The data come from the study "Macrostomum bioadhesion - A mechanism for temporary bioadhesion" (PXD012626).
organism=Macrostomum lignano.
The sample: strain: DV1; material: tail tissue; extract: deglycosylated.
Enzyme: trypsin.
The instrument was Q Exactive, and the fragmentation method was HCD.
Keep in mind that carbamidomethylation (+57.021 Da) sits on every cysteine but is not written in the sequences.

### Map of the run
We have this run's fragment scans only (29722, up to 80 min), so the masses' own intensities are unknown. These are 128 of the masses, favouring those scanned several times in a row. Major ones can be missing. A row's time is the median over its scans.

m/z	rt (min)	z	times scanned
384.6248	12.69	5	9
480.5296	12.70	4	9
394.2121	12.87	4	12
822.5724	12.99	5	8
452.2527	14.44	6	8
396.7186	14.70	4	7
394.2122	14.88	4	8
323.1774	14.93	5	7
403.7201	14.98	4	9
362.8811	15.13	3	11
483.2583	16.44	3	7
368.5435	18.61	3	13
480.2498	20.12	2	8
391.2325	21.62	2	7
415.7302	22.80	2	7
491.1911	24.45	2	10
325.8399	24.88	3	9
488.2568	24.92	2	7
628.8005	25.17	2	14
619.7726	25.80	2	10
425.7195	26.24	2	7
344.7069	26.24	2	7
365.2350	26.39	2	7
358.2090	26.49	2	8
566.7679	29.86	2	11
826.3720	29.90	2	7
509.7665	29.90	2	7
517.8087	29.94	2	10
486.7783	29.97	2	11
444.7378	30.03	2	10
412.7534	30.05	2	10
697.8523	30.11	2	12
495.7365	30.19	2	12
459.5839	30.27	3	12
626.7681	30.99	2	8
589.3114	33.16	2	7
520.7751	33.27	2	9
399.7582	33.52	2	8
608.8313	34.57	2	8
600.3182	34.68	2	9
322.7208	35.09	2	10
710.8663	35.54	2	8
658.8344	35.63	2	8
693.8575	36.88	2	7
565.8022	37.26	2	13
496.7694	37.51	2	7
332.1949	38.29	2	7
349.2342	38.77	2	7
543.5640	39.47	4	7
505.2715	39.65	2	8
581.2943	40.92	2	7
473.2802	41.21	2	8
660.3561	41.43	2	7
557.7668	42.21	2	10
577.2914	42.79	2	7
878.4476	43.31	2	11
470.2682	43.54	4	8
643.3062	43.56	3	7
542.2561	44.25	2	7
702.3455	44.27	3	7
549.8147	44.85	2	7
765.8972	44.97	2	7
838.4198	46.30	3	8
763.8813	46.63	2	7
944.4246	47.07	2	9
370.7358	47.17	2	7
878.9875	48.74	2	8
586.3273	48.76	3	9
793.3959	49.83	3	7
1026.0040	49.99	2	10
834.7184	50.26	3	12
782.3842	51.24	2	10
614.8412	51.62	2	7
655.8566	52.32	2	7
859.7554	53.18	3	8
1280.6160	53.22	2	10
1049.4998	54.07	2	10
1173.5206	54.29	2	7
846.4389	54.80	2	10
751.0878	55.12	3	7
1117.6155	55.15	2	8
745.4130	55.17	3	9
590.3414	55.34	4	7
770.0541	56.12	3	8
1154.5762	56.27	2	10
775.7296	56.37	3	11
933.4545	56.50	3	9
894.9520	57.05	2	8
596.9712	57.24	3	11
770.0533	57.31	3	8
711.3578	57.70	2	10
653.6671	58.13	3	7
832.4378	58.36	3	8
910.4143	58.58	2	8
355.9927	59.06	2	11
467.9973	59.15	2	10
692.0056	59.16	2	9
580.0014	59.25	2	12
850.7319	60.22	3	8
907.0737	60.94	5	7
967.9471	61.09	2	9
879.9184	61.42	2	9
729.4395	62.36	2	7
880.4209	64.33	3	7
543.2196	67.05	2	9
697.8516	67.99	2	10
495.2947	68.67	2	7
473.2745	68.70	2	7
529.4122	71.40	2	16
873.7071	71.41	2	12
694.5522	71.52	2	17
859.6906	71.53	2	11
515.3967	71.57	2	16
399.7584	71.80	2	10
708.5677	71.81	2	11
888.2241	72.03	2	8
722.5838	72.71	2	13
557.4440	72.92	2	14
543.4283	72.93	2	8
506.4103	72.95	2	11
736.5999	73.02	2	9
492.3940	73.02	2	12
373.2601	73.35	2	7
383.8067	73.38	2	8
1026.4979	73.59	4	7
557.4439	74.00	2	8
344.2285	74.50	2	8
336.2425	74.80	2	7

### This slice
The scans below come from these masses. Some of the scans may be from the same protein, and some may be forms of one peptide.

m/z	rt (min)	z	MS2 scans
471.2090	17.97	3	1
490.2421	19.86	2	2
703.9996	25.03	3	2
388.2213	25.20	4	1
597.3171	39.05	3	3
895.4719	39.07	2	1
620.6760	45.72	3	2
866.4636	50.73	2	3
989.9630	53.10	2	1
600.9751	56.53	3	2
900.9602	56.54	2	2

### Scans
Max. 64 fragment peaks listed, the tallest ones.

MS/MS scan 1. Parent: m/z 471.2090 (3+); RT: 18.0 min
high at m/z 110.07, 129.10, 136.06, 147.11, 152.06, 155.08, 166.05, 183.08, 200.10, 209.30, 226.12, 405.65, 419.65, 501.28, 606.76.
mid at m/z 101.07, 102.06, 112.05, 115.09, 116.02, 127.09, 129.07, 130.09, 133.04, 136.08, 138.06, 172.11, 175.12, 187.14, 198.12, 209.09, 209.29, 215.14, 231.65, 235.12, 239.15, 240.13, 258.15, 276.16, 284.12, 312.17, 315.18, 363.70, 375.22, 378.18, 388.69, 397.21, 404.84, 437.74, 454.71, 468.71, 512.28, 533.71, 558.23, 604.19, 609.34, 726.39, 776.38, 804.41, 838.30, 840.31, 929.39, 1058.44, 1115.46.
Top candidate: AQPGECCPHVEK 0.99
From: SCO-spondin (BOX15_Mlig012146g1, A0A267FV83)
Fragment assignments: 147.11 is y1 | 276.16 is y2 | 375.22 is y3 | 512.28 is y4 | 609.34 is y5 | 929.39 is y7 | 1058.44 is y8 | 1115.46 is y9 | 558.23 is y9(2+) | 606.76 is y10(2+) | 404.84 is y10(3+) | 200.10 is b2 | 129.10 is y1-H2O | 130.09 is y1-NH3 | 258.15 is y2-H2O | 183.08 is b2-NH3 | 172.11 is a2 | 284.12 is internal PGE | 604.19 is internal PGECC | 101.07 is immonium Q | 102.06 is immonium E | 110.07 is immonium H | 133.04 is immonium C(cam)

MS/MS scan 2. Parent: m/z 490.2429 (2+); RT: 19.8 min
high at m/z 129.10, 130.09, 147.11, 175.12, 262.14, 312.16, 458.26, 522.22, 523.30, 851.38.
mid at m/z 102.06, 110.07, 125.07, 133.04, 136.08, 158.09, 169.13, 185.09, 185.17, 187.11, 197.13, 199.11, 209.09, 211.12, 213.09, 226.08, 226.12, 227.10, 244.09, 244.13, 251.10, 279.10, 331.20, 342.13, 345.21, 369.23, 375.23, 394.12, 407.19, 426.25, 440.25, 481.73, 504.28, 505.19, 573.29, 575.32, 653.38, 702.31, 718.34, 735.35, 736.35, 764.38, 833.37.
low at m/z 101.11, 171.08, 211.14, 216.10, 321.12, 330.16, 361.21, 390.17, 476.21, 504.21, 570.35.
Top candidate: KDYDPVDK 0.99
From: Heterogeneous nuclear ribonucleoprotein A1 (A0A1I8J503)
Fragment assignments: 147.11 is y1 | 262.14 is y2 | 361.21 is y3 | 458.26 is y4 | 573.29 is y5 | 736.35 is y6 | 851.38 is y7 | 244.13 is b2 | 407.19 is b3 | 522.22 is b4 | 718.34 is b6 | 833.37 is b7 | 129.10 is y1-H2O | 130.09 is y1-NH3 | 440.25 is y4-H2O | 226.12 is b2-H2O | 227.10 is b2-NH3 | 390.17 is b3-NH3 | 504.21 is b4-H2O | 505.19 is b4-NH3 | 101.11 is a1 | 481.73 is parent-NH3(2+) | 169.13 is internal PV-CO | 185.09 is internal DP-CO | 197.13 is internal PV | 213.09 is internal DP | 251.10 is internal DY-CO | 279.10 is internal DY | 312.16 is internal DPV | 394.12 is internal DYD | 136.08 is immonium Y

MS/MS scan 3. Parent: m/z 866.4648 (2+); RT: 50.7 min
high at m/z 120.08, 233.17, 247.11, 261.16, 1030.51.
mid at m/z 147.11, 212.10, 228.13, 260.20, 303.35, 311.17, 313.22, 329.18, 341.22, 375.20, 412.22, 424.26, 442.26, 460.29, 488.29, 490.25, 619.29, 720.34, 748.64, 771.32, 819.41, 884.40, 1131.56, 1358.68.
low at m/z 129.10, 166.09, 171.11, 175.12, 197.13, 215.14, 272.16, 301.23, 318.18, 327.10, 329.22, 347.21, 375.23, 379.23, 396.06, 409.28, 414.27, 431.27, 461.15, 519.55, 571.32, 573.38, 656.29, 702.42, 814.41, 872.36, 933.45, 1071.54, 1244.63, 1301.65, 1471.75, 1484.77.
Top candidate: LFIGGLTPNVTEDDLK 0.99
From: Heterogeneous nuclear ribonucleoprotein A1 (A0A1I8J503)
Fragment assignments: 147.11 is y1 | 260.20 is y2 | 375.23 is y3 | 490.25 is y4 | 619.29 is y5 | 720.34 is y6 | 819.41 is y7 | 933.45 is y8 | 1030.51 is y9 | 1131.56 is y10 | 1244.63 is y11 | 1301.65 is y12 | 1358.68 is y13 | 1471.75 is y14 | 261.16 is b2 | 431.27 is b4 | 488.29 is b5 | 702.42 is b7 | 129.10 is y1-H2O | 233.17 is a2 | 460.29 is a5 | 171.11 is internal IG | 197.13 is internal LT-H2O | 212.10 is internal PN | 215.14 is internal LT | 228.13 is internal IGG | 272.16 is internal GLT | 311.17 is internal PNV | 318.18 is internal FIG | 329.18 is internal GGLT | 341.22 is internal IGGL | 375.20 is internal FIGG | 412.22 is internal TPNV | 461.15 is internal TEDD | 656.29 is internal PNVTED | 120.08 is immonium F

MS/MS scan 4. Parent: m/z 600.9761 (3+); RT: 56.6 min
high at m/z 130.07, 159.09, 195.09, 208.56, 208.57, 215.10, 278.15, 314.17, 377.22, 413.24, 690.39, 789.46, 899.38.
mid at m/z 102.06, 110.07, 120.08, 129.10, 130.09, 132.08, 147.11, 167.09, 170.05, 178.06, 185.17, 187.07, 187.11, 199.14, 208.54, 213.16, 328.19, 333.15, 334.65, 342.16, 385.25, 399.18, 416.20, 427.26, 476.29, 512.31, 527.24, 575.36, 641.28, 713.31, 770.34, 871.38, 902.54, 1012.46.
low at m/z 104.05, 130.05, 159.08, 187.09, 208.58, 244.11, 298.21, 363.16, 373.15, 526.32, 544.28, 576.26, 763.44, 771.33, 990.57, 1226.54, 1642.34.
Top candidate: GHFGQWGELVDVVVMK 0.99
From: Heterogeneous nuclear ribonucleoprotein A1 (A0A1I8J503)
Fragment assignments: 147.11 is y1 | 278.15 is y2 | 377.22 is y3 | 476.29 is y4 | 575.36 is y5 | 690.39 is y6 | 789.46 is y7 | 902.54 is y8 | 195.09 is b2 | 342.16 is b3 | 399.18 is b4 | 527.24 is b5 | 713.31 is b6 | 770.34 is b7 | 899.38 is b8 | 1012.46 is b9 | 129.10 is y1-H2O | 130.09 is y1-NH3 | 167.09 is a2 | 871.38 is a8 | 159.08 is internal GE-CO | 185.17 is internal LV-CO | 187.07 is internal GE | 187.11 is internal VD-CO | 199.14 is internal VV | 213.16 is internal LV | 215.10 is internal VD | 244.11 is internal WG | 298.21 is internal VVV | 314.17 is internal VDV | 328.19 is internal LVD | 333.15 is internal FGQ | 373.15 is internal WGE | 413.24 is internal VDVV | 427.26 is internal LVDV | 102.06 is immonium E | 104.05 is immonium M | 110.07 is immonium H | 120.08 is immonium F | 159.09 is immonium W

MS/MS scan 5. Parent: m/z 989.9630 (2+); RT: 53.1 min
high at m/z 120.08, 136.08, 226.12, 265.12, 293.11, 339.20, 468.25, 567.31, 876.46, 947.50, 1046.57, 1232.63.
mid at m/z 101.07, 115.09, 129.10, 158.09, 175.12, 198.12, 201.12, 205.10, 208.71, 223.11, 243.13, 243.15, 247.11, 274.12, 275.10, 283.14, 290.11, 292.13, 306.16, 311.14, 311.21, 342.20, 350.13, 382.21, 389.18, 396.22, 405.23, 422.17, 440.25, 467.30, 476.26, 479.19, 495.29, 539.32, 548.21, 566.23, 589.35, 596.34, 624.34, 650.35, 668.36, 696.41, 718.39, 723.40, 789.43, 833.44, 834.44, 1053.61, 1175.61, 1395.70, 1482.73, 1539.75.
Top candidate: EYFGSYGEVASAEIAVMR 0.99
From: Heterogeneous nuclear ribonucleoprotein A1 (A0A1I8J503)
Fragment assignments: 175.12 is y1 | 306.16 is y2 | 405.23 is y3 | 476.26 is y4 | 589.35 is y5 | 718.39 is y6 | 789.43 is y7 | 876.46 is y8 | 947.50 is y9 | 1046.57 is y10 | 1175.61 is y11 | 1232.63 is y12 | 1395.70 is y13 | 1482.73 is y14 | 1539.75 is y15 | 293.11 is b2 | 158.09 is y1-NH3 | 275.10 is b2-H2O | 422.17 is b3-H2O | 479.19 is b4-H2O | 566.23 is b5-H2O | 265.12 is a2 | 205.10 is internal FG | 243.13 is internal EI | 274.12 is internal FGS-H2O | 283.14 is internal YF-CO | 292.13 is internal FGS | 311.14 is internal YF | 350.13 is internal YGE | 120.08 is immonium F | 136.08 is immonium Y

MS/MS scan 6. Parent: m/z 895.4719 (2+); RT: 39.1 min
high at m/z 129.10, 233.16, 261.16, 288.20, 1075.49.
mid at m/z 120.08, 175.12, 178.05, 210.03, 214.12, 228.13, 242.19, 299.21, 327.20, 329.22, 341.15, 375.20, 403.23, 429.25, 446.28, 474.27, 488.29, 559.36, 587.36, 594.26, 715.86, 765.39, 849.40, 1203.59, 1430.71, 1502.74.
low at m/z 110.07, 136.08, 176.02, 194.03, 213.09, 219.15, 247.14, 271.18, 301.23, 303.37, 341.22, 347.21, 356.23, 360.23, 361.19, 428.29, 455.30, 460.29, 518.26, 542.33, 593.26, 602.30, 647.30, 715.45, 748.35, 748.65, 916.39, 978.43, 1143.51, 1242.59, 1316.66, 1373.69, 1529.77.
Top candidate: LFVGGLKPETTEDDLR 0.99
From: Heterogeneous nuclear ribonucleoprotein A1 (A0A1I8J503)
Fragment assignments: 175.12 is y1 | 288.20 is y2 | 403.23 is y3 | 518.26 is y4 | 647.30 is y5 | 748.35 is y6 | 849.40 is y7 | 978.43 is y8 | 1075.49 is y9 | 1203.59 is y10 | 602.30 is y10(2+) | 1316.66 is y11 | 1373.69 is y12 | 1430.71 is y13 | 715.86 is y13(2+) | 1529.77 is y14 | 765.39 is y14(2+) | 261.16 is b2 | 360.23 is b3 | 474.27 is b5 | 587.36 is b6 | 715.45 is b7 | 1502.74 is b14 | 271.18 is y2-NH3 | 233.16 is a2 | 446.28 is a5 | 559.36 is a6 | 214.12 is internal VGG | 219.15 is internal FV-CO | 228.13 is internal GGL | 242.19 is internal LK | 247.14 is internal FV | 299.21 is internal GLK | 327.20 is internal VGGL | 356.23 is internal GGLK | 361.19 is internal FVGG | 120.08 is immonium F

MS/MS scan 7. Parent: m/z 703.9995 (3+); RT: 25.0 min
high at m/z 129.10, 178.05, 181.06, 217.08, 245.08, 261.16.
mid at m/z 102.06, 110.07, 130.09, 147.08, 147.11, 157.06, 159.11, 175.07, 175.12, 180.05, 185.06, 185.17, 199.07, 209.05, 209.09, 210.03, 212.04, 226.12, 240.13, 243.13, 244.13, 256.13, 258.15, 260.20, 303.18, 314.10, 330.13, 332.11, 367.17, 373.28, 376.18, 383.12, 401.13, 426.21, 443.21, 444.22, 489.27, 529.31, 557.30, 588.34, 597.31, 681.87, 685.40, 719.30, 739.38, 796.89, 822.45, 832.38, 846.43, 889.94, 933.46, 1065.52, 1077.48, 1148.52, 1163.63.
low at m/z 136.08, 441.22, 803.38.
Top candidate: DESSVDDAQANRPHVLDNK 0.99
From: Heterogeneous nuclear ribonucleoprotein A1 (A0A1I8J503)
Fragment assignments: 147.11 is y1 | 261.16 is y2 | 376.18 is y3 | 489.27 is y4 | 588.34 is y5 | 822.45 is y7 | 1163.63 is y10 | 681.87 is y12(2+) | 739.38 is y13(2+) | 796.89 is y14(2+) | 846.43 is y15(2+) | 889.94 is y16(2+) | 933.46 is y17(2+) | 245.08 is b2 | 332.11 is b3 | 129.10 is y1-H2O | 130.09 is y1-NH3 | 244.13 is y2-NH3 | 314.10 is b3-H2O | 401.13 is b4-H2O | 217.08 is a2 | 147.08 is internal SS-CO | 157.06 is internal SS-H2O | 175.07 is internal SS | 330.13 is internal VDD | 102.06 is immonium E | 110.07 is immonium H

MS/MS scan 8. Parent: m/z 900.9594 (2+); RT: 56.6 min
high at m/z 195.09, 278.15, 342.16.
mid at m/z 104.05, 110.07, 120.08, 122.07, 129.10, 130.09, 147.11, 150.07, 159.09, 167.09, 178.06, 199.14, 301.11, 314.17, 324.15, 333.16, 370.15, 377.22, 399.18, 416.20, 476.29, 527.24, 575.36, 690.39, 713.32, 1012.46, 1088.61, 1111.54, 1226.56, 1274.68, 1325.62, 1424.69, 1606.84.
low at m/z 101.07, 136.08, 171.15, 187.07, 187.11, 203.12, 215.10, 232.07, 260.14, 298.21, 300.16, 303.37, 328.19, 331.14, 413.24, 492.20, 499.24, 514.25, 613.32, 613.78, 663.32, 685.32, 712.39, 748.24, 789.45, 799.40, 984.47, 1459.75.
The same neutral mass as scan 4, at another charge and at about the same time. The peaks in common include that scan's b9, y1, y2, y3, y4, y5, y6 and y7.
Top candidate: GHFGQWGELVDVVVMK 0.99
From: Heterogeneous nuclear ribonucleoprotein A1 (A0A1I8J503)
Fragment assignments: 147.11 is y1 | 278.15 is y2 | 377.22 is y3 | 476.29 is y4 | 575.36 is y5 | 690.39 is y6 | 789.45 is y7 | 1088.61 is y10 | 1274.68 is y11 | 1459.75 is y13 | 1606.84 is y14 | 195.09 is b2 | 342.16 is b3 | 399.18 is b4 | 527.24 is b5 | 713.32 is b6 | 1012.46 is b9 | 1111.54 is b10 | 1226.56 is b11 | 613.78 is b11(2+) | 1325.62 is b12 | 663.32 is b12(2+) | 1424.69 is b13 | 129.10 is y1-H2O | 130.09 is y1-NH3 | 260.14 is y2-H2O | 324.15 is b3-H2O | 167.09 is a2 | 499.24 is a5 | 685.32 is a6 | 984.47 is a9 | 171.15 is internal VV-CO | 187.07 is internal GE | 187.11 is internal VD-CO | 199.14 is internal VV | 215.10 is internal VD | 298.21 is internal VVV | 300.16 is internal GEL | 314.17 is internal VDV | 328.19 is internal LVD | 333.16 is internal FGQ | 413.24 is internal VDVV | 101.07 is immonium Q | 104.05 is immonium M | 110.07 is immonium H | 120.08 is immonium F | 159.09 is immonium W

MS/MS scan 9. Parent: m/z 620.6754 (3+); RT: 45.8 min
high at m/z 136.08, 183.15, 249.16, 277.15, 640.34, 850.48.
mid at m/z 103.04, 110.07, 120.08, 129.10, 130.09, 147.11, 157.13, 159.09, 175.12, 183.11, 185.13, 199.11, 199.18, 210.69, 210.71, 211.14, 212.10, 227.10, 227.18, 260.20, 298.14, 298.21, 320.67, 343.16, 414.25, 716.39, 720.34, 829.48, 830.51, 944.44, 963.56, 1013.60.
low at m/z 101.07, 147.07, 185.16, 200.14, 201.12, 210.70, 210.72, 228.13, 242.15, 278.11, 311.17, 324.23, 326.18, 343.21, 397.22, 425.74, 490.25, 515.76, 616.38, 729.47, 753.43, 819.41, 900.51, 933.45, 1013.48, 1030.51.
Compared with scan 3, the neutral mass is about 128.09 Da heavier. Shared peaks include that scan's y1, y2, y4, y6, y7, y8 and y9. Shifted by that mass: scan 3's b5 to 616.38 (b6 here), b7 to 830.51 (b8 here).
Top candidate: KLFIGGLTPNVTEDDLK 0.90
From: Heterogeneous nuclear ribonucleoprotein A1 (A0A1I8J503)
Fragment assignments: 147.11 is y1 | 260.20 is y2 | 490.25 is y4 | 720.34 is y6 | 819.41 is y7 | 933.45 is y8 | 1030.51 is y9 | 515.76 is y9(2+) | 616.38 is b6 | 729.47 is b7 | 830.51 is b8 | 129.10 is y1-H2O | 130.09 is y1-NH3 | 1013.48 is y9-NH3 | 120.08 is immonium F

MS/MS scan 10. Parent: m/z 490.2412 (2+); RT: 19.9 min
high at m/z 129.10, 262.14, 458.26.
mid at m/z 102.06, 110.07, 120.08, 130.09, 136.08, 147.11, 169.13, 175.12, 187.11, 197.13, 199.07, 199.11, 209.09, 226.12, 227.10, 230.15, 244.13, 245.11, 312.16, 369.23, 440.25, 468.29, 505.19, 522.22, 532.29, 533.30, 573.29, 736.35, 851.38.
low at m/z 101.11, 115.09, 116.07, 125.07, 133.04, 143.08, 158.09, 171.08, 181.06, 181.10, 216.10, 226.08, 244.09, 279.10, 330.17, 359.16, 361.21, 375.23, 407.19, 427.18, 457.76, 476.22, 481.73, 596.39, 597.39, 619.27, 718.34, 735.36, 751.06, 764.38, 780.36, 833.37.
The same precursor as scan 2 and at about the same time. The peaks in common include that scan's b7, y1, y2, y3, y4, y5, y6 and y7.
Top candidate: KDYDPVDK 0.99
From: Heterogeneous nuclear ribonucleoprotein A1 (A0A1I8J503)
Fragment assignments: 147.11 is y1 | 262.14 is y2 | 361.21 is y3 | 458.26 is y4 | 573.29 is y5 | 736.35 is y6 | 851.38 is y7 | 244.13 is b2 | 407.19 is b3 | 522.22 is b4 | 619.27 is b5 | 718.34 is b6 | 833.37 is b7 | 129.10 is y1-H2O | 130.09 is y1-NH3 | 245.11 is y2-NH3 | 440.25 is y4-H2O | 226.12 is b2-H2O | 227.10 is b2-NH3 | 505.19 is b4-NH3 | 101.11 is a1 | 481.73 is parent-NH3(2+) | 169.13 is internal PV-CO | 197.13 is internal PV | 279.10 is internal DY | 312.16 is internal DPV | 427.18 is internal DPVD | 136.08 is immonium Y

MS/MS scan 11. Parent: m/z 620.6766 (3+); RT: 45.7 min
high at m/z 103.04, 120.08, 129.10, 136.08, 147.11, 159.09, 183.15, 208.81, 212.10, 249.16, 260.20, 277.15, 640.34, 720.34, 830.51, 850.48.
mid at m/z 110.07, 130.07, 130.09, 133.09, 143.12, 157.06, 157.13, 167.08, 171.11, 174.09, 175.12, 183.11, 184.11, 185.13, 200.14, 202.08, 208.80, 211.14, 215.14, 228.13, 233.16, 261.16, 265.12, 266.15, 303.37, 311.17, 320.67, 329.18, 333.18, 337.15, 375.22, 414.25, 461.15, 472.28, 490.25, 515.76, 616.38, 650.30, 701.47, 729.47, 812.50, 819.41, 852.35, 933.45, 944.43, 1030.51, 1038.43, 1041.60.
Same precursor as scan 9 and at about the same time. The peaks in common include that scan's y1, y2, y4, y6, y7, y8, y9 and y9(2+).
Top candidate: KLFIGGLTPNVTEDDLK 0.99
From: Heterogeneous nuclear ribonucleoprotein A1 (A0A1I8J503)
Fragment assignments: 147.11 is y1 | 260.20 is y2 | 375.22 is y3 | 490.25 is y4 | 720.34 is y6 | 819.41 is y7 | 933.45 is y8 | 1030.51 is y9 | 515.76 is y9(2+) | 616.38 is b6 | 729.47 is b7 | 830.51 is b8 | 1041.60 is b10 | 129.10 is y1-H2O | 130.09 is y1-NH3 | 812.50 is b8-H2O | 701.47 is a7 | 228.13 is internal IGG | 311.17 is internal PNV | 329.18 is internal GGLT | 461.15 is internal TEDD | 120.08 is immonium F
Further peaks fit a co-eluting peptide: NSWSDMWGEK, 2+, precursor 620.26. Ions: 202.08 is b2 | 333.18 is y3 | 650.30 is y5 | 852.35 is y7 | 1038.43 is y8

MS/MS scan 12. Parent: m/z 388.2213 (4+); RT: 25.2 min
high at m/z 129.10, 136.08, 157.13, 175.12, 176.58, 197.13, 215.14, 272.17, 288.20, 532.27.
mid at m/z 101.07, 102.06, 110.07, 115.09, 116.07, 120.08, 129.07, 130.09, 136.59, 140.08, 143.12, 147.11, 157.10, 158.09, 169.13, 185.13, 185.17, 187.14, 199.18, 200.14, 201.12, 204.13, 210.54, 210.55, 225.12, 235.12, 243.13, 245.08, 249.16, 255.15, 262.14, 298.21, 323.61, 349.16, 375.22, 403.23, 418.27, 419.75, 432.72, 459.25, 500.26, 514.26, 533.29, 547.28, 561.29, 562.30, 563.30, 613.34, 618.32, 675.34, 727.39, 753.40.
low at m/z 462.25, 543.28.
Top candidate: AILYKPHNIGGNPR 0.99
From: Heterogeneous nuclear ribonucleoprotein A1 (A0A1I8J503)
Fragment assignments: 175.12 is y1 | 272.17 is y2 | 136.59 is y2(2+) | 500.26 is y5 | 613.34 is y6 | 727.39 is y7 | 432.72 is y8(2+) | 185.13 is b2 | 298.21 is b3 | 158.09 is y1-NH3 | 255.15 is y2-NH3 | 618.32 is y11-NH3(2+) | 157.13 is a2 | 349.16 is internal PHN | 462.25 is internal PHNI | 110.07 is immonium H | 136.08 is immonium Y

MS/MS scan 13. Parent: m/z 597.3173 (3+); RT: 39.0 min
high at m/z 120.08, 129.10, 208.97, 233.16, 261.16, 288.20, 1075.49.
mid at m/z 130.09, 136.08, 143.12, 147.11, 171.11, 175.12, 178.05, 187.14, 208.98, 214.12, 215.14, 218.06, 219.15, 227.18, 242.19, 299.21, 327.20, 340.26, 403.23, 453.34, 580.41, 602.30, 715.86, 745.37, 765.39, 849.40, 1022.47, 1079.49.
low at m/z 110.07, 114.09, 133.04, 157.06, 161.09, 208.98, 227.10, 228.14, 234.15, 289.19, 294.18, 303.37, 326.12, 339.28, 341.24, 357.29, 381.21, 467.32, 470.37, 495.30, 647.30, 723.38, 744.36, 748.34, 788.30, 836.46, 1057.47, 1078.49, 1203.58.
The same neutral mass as scan 6, at another charge and at about the same time. Shared peaks include that scan's y5, y6, y7, y9, y10, y10(2+), y13(2+) and y14(2+).
Top candidate: LFVGGLKPETTEDDLR 0.99
From: Heterogeneous nuclear ribonucleoprotein A1 (A0A1I8J503)
Fragment assignments: 175.12 is y1 | 288.20 is y2 | 403.23 is y3 | 647.30 is y5 | 748.34 is y6 | 849.40 is y7 | 1075.49 is y9 | 1203.58 is y10 | 602.30 is y10(2+) | 715.86 is y13(2+) | 765.39 is y14(2+) | 261.16 is b2 | 1057.47 is y9-H2O | 233.16 is a2 | 143.12 is internal GL-CO | 171.11 is internal GL | 214.12 is internal VGG | 227.10 is internal PE | 228.14 is internal GGL | 242.19 is internal LK | 299.21 is internal GLK | 327.20 is internal VGGL | 120.08 is immonium F

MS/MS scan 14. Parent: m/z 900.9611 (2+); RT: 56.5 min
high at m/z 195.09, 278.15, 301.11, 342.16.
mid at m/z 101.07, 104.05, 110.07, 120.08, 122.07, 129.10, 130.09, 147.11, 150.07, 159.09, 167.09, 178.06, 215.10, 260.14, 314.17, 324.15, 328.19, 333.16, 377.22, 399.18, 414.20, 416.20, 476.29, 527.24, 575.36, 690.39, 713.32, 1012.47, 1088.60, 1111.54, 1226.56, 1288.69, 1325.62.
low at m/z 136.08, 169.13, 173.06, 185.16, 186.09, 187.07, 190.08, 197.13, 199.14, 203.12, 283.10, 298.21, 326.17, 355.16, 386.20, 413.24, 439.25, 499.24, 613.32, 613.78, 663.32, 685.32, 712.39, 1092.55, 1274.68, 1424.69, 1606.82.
The same neutral mass as scan 4, in a different charge state and at about the same time. Shared peaks include that scan's b6, b9, y1, y2, y3, y4, y5 and y6.
Top candidate: GHFGQWGELVDVVVMK 0.99
From: Heterogeneous nuclear ribonucleoprotein A1 (A0A1I8J503)
Fragment assignments: 147.11 is y1 | 278.15 is y2 | 377.22 is y3 | 476.29 is y4 | 575.36 is y5 | 690.39 is y6 | 1088.60 is y10 | 1274.68 is y11 | 1606.82 is y14 | 195.09 is b2 | 342.16 is b3 | 399.18 is b4 | 527.24 is b5 | 713.32 is b6 | 1012.47 is b9 | 1111.54 is b10 | 1226.56 is b11 | 613.78 is b11(2+) | 1325.62 is b12 | 663.32 is b12(2+) | 1424.69 is b13 | 129.10 is y1-H2O | 130.09 is y1-NH3 | 260.14 is y2-H2O | 324.15 is b3-H2O | 167.09 is a2 | 499.24 is a5 | 685.32 is a6 | 186.09 is internal GQ | 187.07 is internal GE | 199.14 is internal VV | 215.10 is internal VD | 298.21 is internal VVV | 314.17 is internal VDV | 328.19 is internal LVD | 333.16 is internal FGQ | 413.24 is internal VDVV | 101.07 is immonium Q | 104.05 is immonium M | 110.07 is immonium H | 120.08 is immonium F | 159.09 is immonium W

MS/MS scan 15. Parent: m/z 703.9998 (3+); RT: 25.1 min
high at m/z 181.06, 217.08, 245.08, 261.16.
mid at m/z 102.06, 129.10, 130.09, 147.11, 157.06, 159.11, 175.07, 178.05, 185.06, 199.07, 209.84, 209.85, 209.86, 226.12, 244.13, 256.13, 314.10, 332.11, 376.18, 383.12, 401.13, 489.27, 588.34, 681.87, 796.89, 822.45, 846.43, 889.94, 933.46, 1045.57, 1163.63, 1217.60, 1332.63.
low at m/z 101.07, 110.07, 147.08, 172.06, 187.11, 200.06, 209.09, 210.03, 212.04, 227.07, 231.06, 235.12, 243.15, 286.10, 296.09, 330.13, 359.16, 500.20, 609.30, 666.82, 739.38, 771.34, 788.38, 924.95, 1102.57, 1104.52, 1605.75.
The same precursor as scan 7 and at about the same time. Shared peaks include scan 7's y7, y10, y12(2+), y13(2+), y14(2+), y15(2+), y16(2+) and y17(2+).
Top candidate: DESSVDDAQANRPHVLDNK 0.99
From: Heterogeneous nuclear ribonucleoprotein A1 (A0A1I8J503)
Fragment assignments: 147.11 is y1 | 261.16 is y2 | 376.18 is y3 | 489.27 is y4 | 588.34 is y5 | 822.45 is y7 | 1163.63 is y10 | 681.87 is y12(2+) | 739.38 is y13(2+) | 796.89 is y14(2+) | 846.43 is y15(2+) | 889.94 is y16(2+) | 933.46 is y17(2+) | 245.08 is b2 | 332.11 is b3 | 129.10 is y1-H2O | 130.09 is y1-NH3 | 243.15 is y2-H2O | 244.13 is y2-NH3 | 359.16 is y3-NH3 | 788.38 is y14-NH3(2+) | 924.95 is y17-NH3(2+) | 227.07 is b2-H2O | 314.10 is b3-H2O | 401.13 is b4-H2O | 500.20 is b5-H2O | 217.08 is a2 | 147.08 is internal SS-CO | 157.06 is internal SS-H2O | 159.11 is internal SV-CO | 175.07 is internal SS | 187.11 is internal SV | 231.06 is internal DD | 235.12 is internal PH | 330.13 is internal VDD | 101.07 is immonium Q | 102.06 is immonium E | 110.07 is immonium H

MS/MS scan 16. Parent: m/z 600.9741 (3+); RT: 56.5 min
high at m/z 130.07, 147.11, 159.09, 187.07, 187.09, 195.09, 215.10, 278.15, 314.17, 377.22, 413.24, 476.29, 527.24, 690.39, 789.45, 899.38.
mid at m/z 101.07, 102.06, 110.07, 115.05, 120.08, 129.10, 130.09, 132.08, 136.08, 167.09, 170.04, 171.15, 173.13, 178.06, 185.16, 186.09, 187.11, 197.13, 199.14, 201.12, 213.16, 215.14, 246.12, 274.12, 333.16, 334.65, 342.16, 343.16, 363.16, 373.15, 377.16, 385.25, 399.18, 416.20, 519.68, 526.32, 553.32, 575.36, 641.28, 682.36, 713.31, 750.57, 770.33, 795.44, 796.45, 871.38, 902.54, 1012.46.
The same neutral mass as scan 8, at another charge and at about the same time. Shared peaks include that scan's b9, y1, y2, y3, y4, y5, y6 and y7.
Top candidate: GHFGQWGELVDVVVMK 0.99
From: Heterogeneous nuclear ribonucleoprotein A1 (A0A1I8J503)
Fragment assignments: 147.11 is y1 | 278.15 is y2 | 377.22 is y3 | 476.29 is y4 | 575.36 is y5 | 690.39 is y6 | 789.45 is y7 | 902.54 is y8 | 195.09 is b2 | 342.16 is b3 | 399.18 is b4 | 527.24 is b5 | 713.31 is b6 | 770.33 is b7 | 899.38 is b8 | 1012.46 is b9 | 129.10 is y1-H2O | 130.09 is y1-NH3 | 377.16 is b7-NH3(2+) | 167.09 is a2 | 871.38 is a8 | 171.15 is internal VV-CO | 185.16 is internal LV-CO | 186.09 is internal GQ | 187.07 is internal GE | 187.11 is internal VD-CO | 199.14 is internal VV | 213.16 is internal LV | 215.10 is internal VD | 314.17 is internal VDV | 333.16 is internal FGQ | 373.15 is internal WGE | 413.24 is internal VDVV | 101.07 is immonium Q | 102.06 is immonium E | 110.07 is immonium H | 120.08 is immonium F | 159.09 is immonium W

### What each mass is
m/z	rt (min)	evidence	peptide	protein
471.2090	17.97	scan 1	AQPGECCPHVEK	SCO-spondin (A0A267FV83)
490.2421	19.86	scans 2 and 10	KDYDPVDK	Heterogeneous nuclear ribonucleoprotein A1 (A0A1I8J503)
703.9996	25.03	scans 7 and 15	DESSVDDAQANRPHVLDNK	Heterogeneous nuclear ribonucleoprotein A1 (A0A1I8J503)
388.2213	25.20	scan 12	AILYKPHNIGGNPR	Heterogeneous nuclear ribonucleoprotein A1 (A0A1I8J503)
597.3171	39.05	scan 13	LFVGGLKPETTEDDLR	Heterogeneous nuclear ribonucleoprotein A1 (A0A1I8J503)
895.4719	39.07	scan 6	LFVGGLKPETTEDDLR	Heterogeneous nuclear ribonucleoprotein A1 (A0A1I8J503)
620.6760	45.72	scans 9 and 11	KLFIGGLTPNVTEDDLK	Heterogeneous nuclear ribonucleoprotein A1 (A0A1I8J503)
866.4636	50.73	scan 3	LFIGGLTPNVTEDDLK	Heterogeneous nuclear ribonucleoprotein A1 (A0A1I8J503)
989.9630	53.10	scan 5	EYFGSYGEVASAEIAVMR	Heterogeneous nuclear ribonucleoprotein A1 (A0A1I8J503)
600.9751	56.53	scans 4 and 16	GHFGQWGELVDVVVMK	Heterogeneous nuclear ribonucleoprotein A1 (A0A1I8J503)
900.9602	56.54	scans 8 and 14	GHFGQWGELVDVVVMK	Heterogeneous nuclear ribonucleoprotein A1 (A0A1I8J503)

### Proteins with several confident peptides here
- Scans 2, 3, 4, 5, 6, 7, 8, 9, 10, 11, 12, 13, 14, 15 and 16: 8 peptides of Heterogeneous nuclear ribonucleoprotein A1 (A0A1I8J503). These scans cover residues 18-50, 67-85, 110-143 and 157-178 of its 900 residues.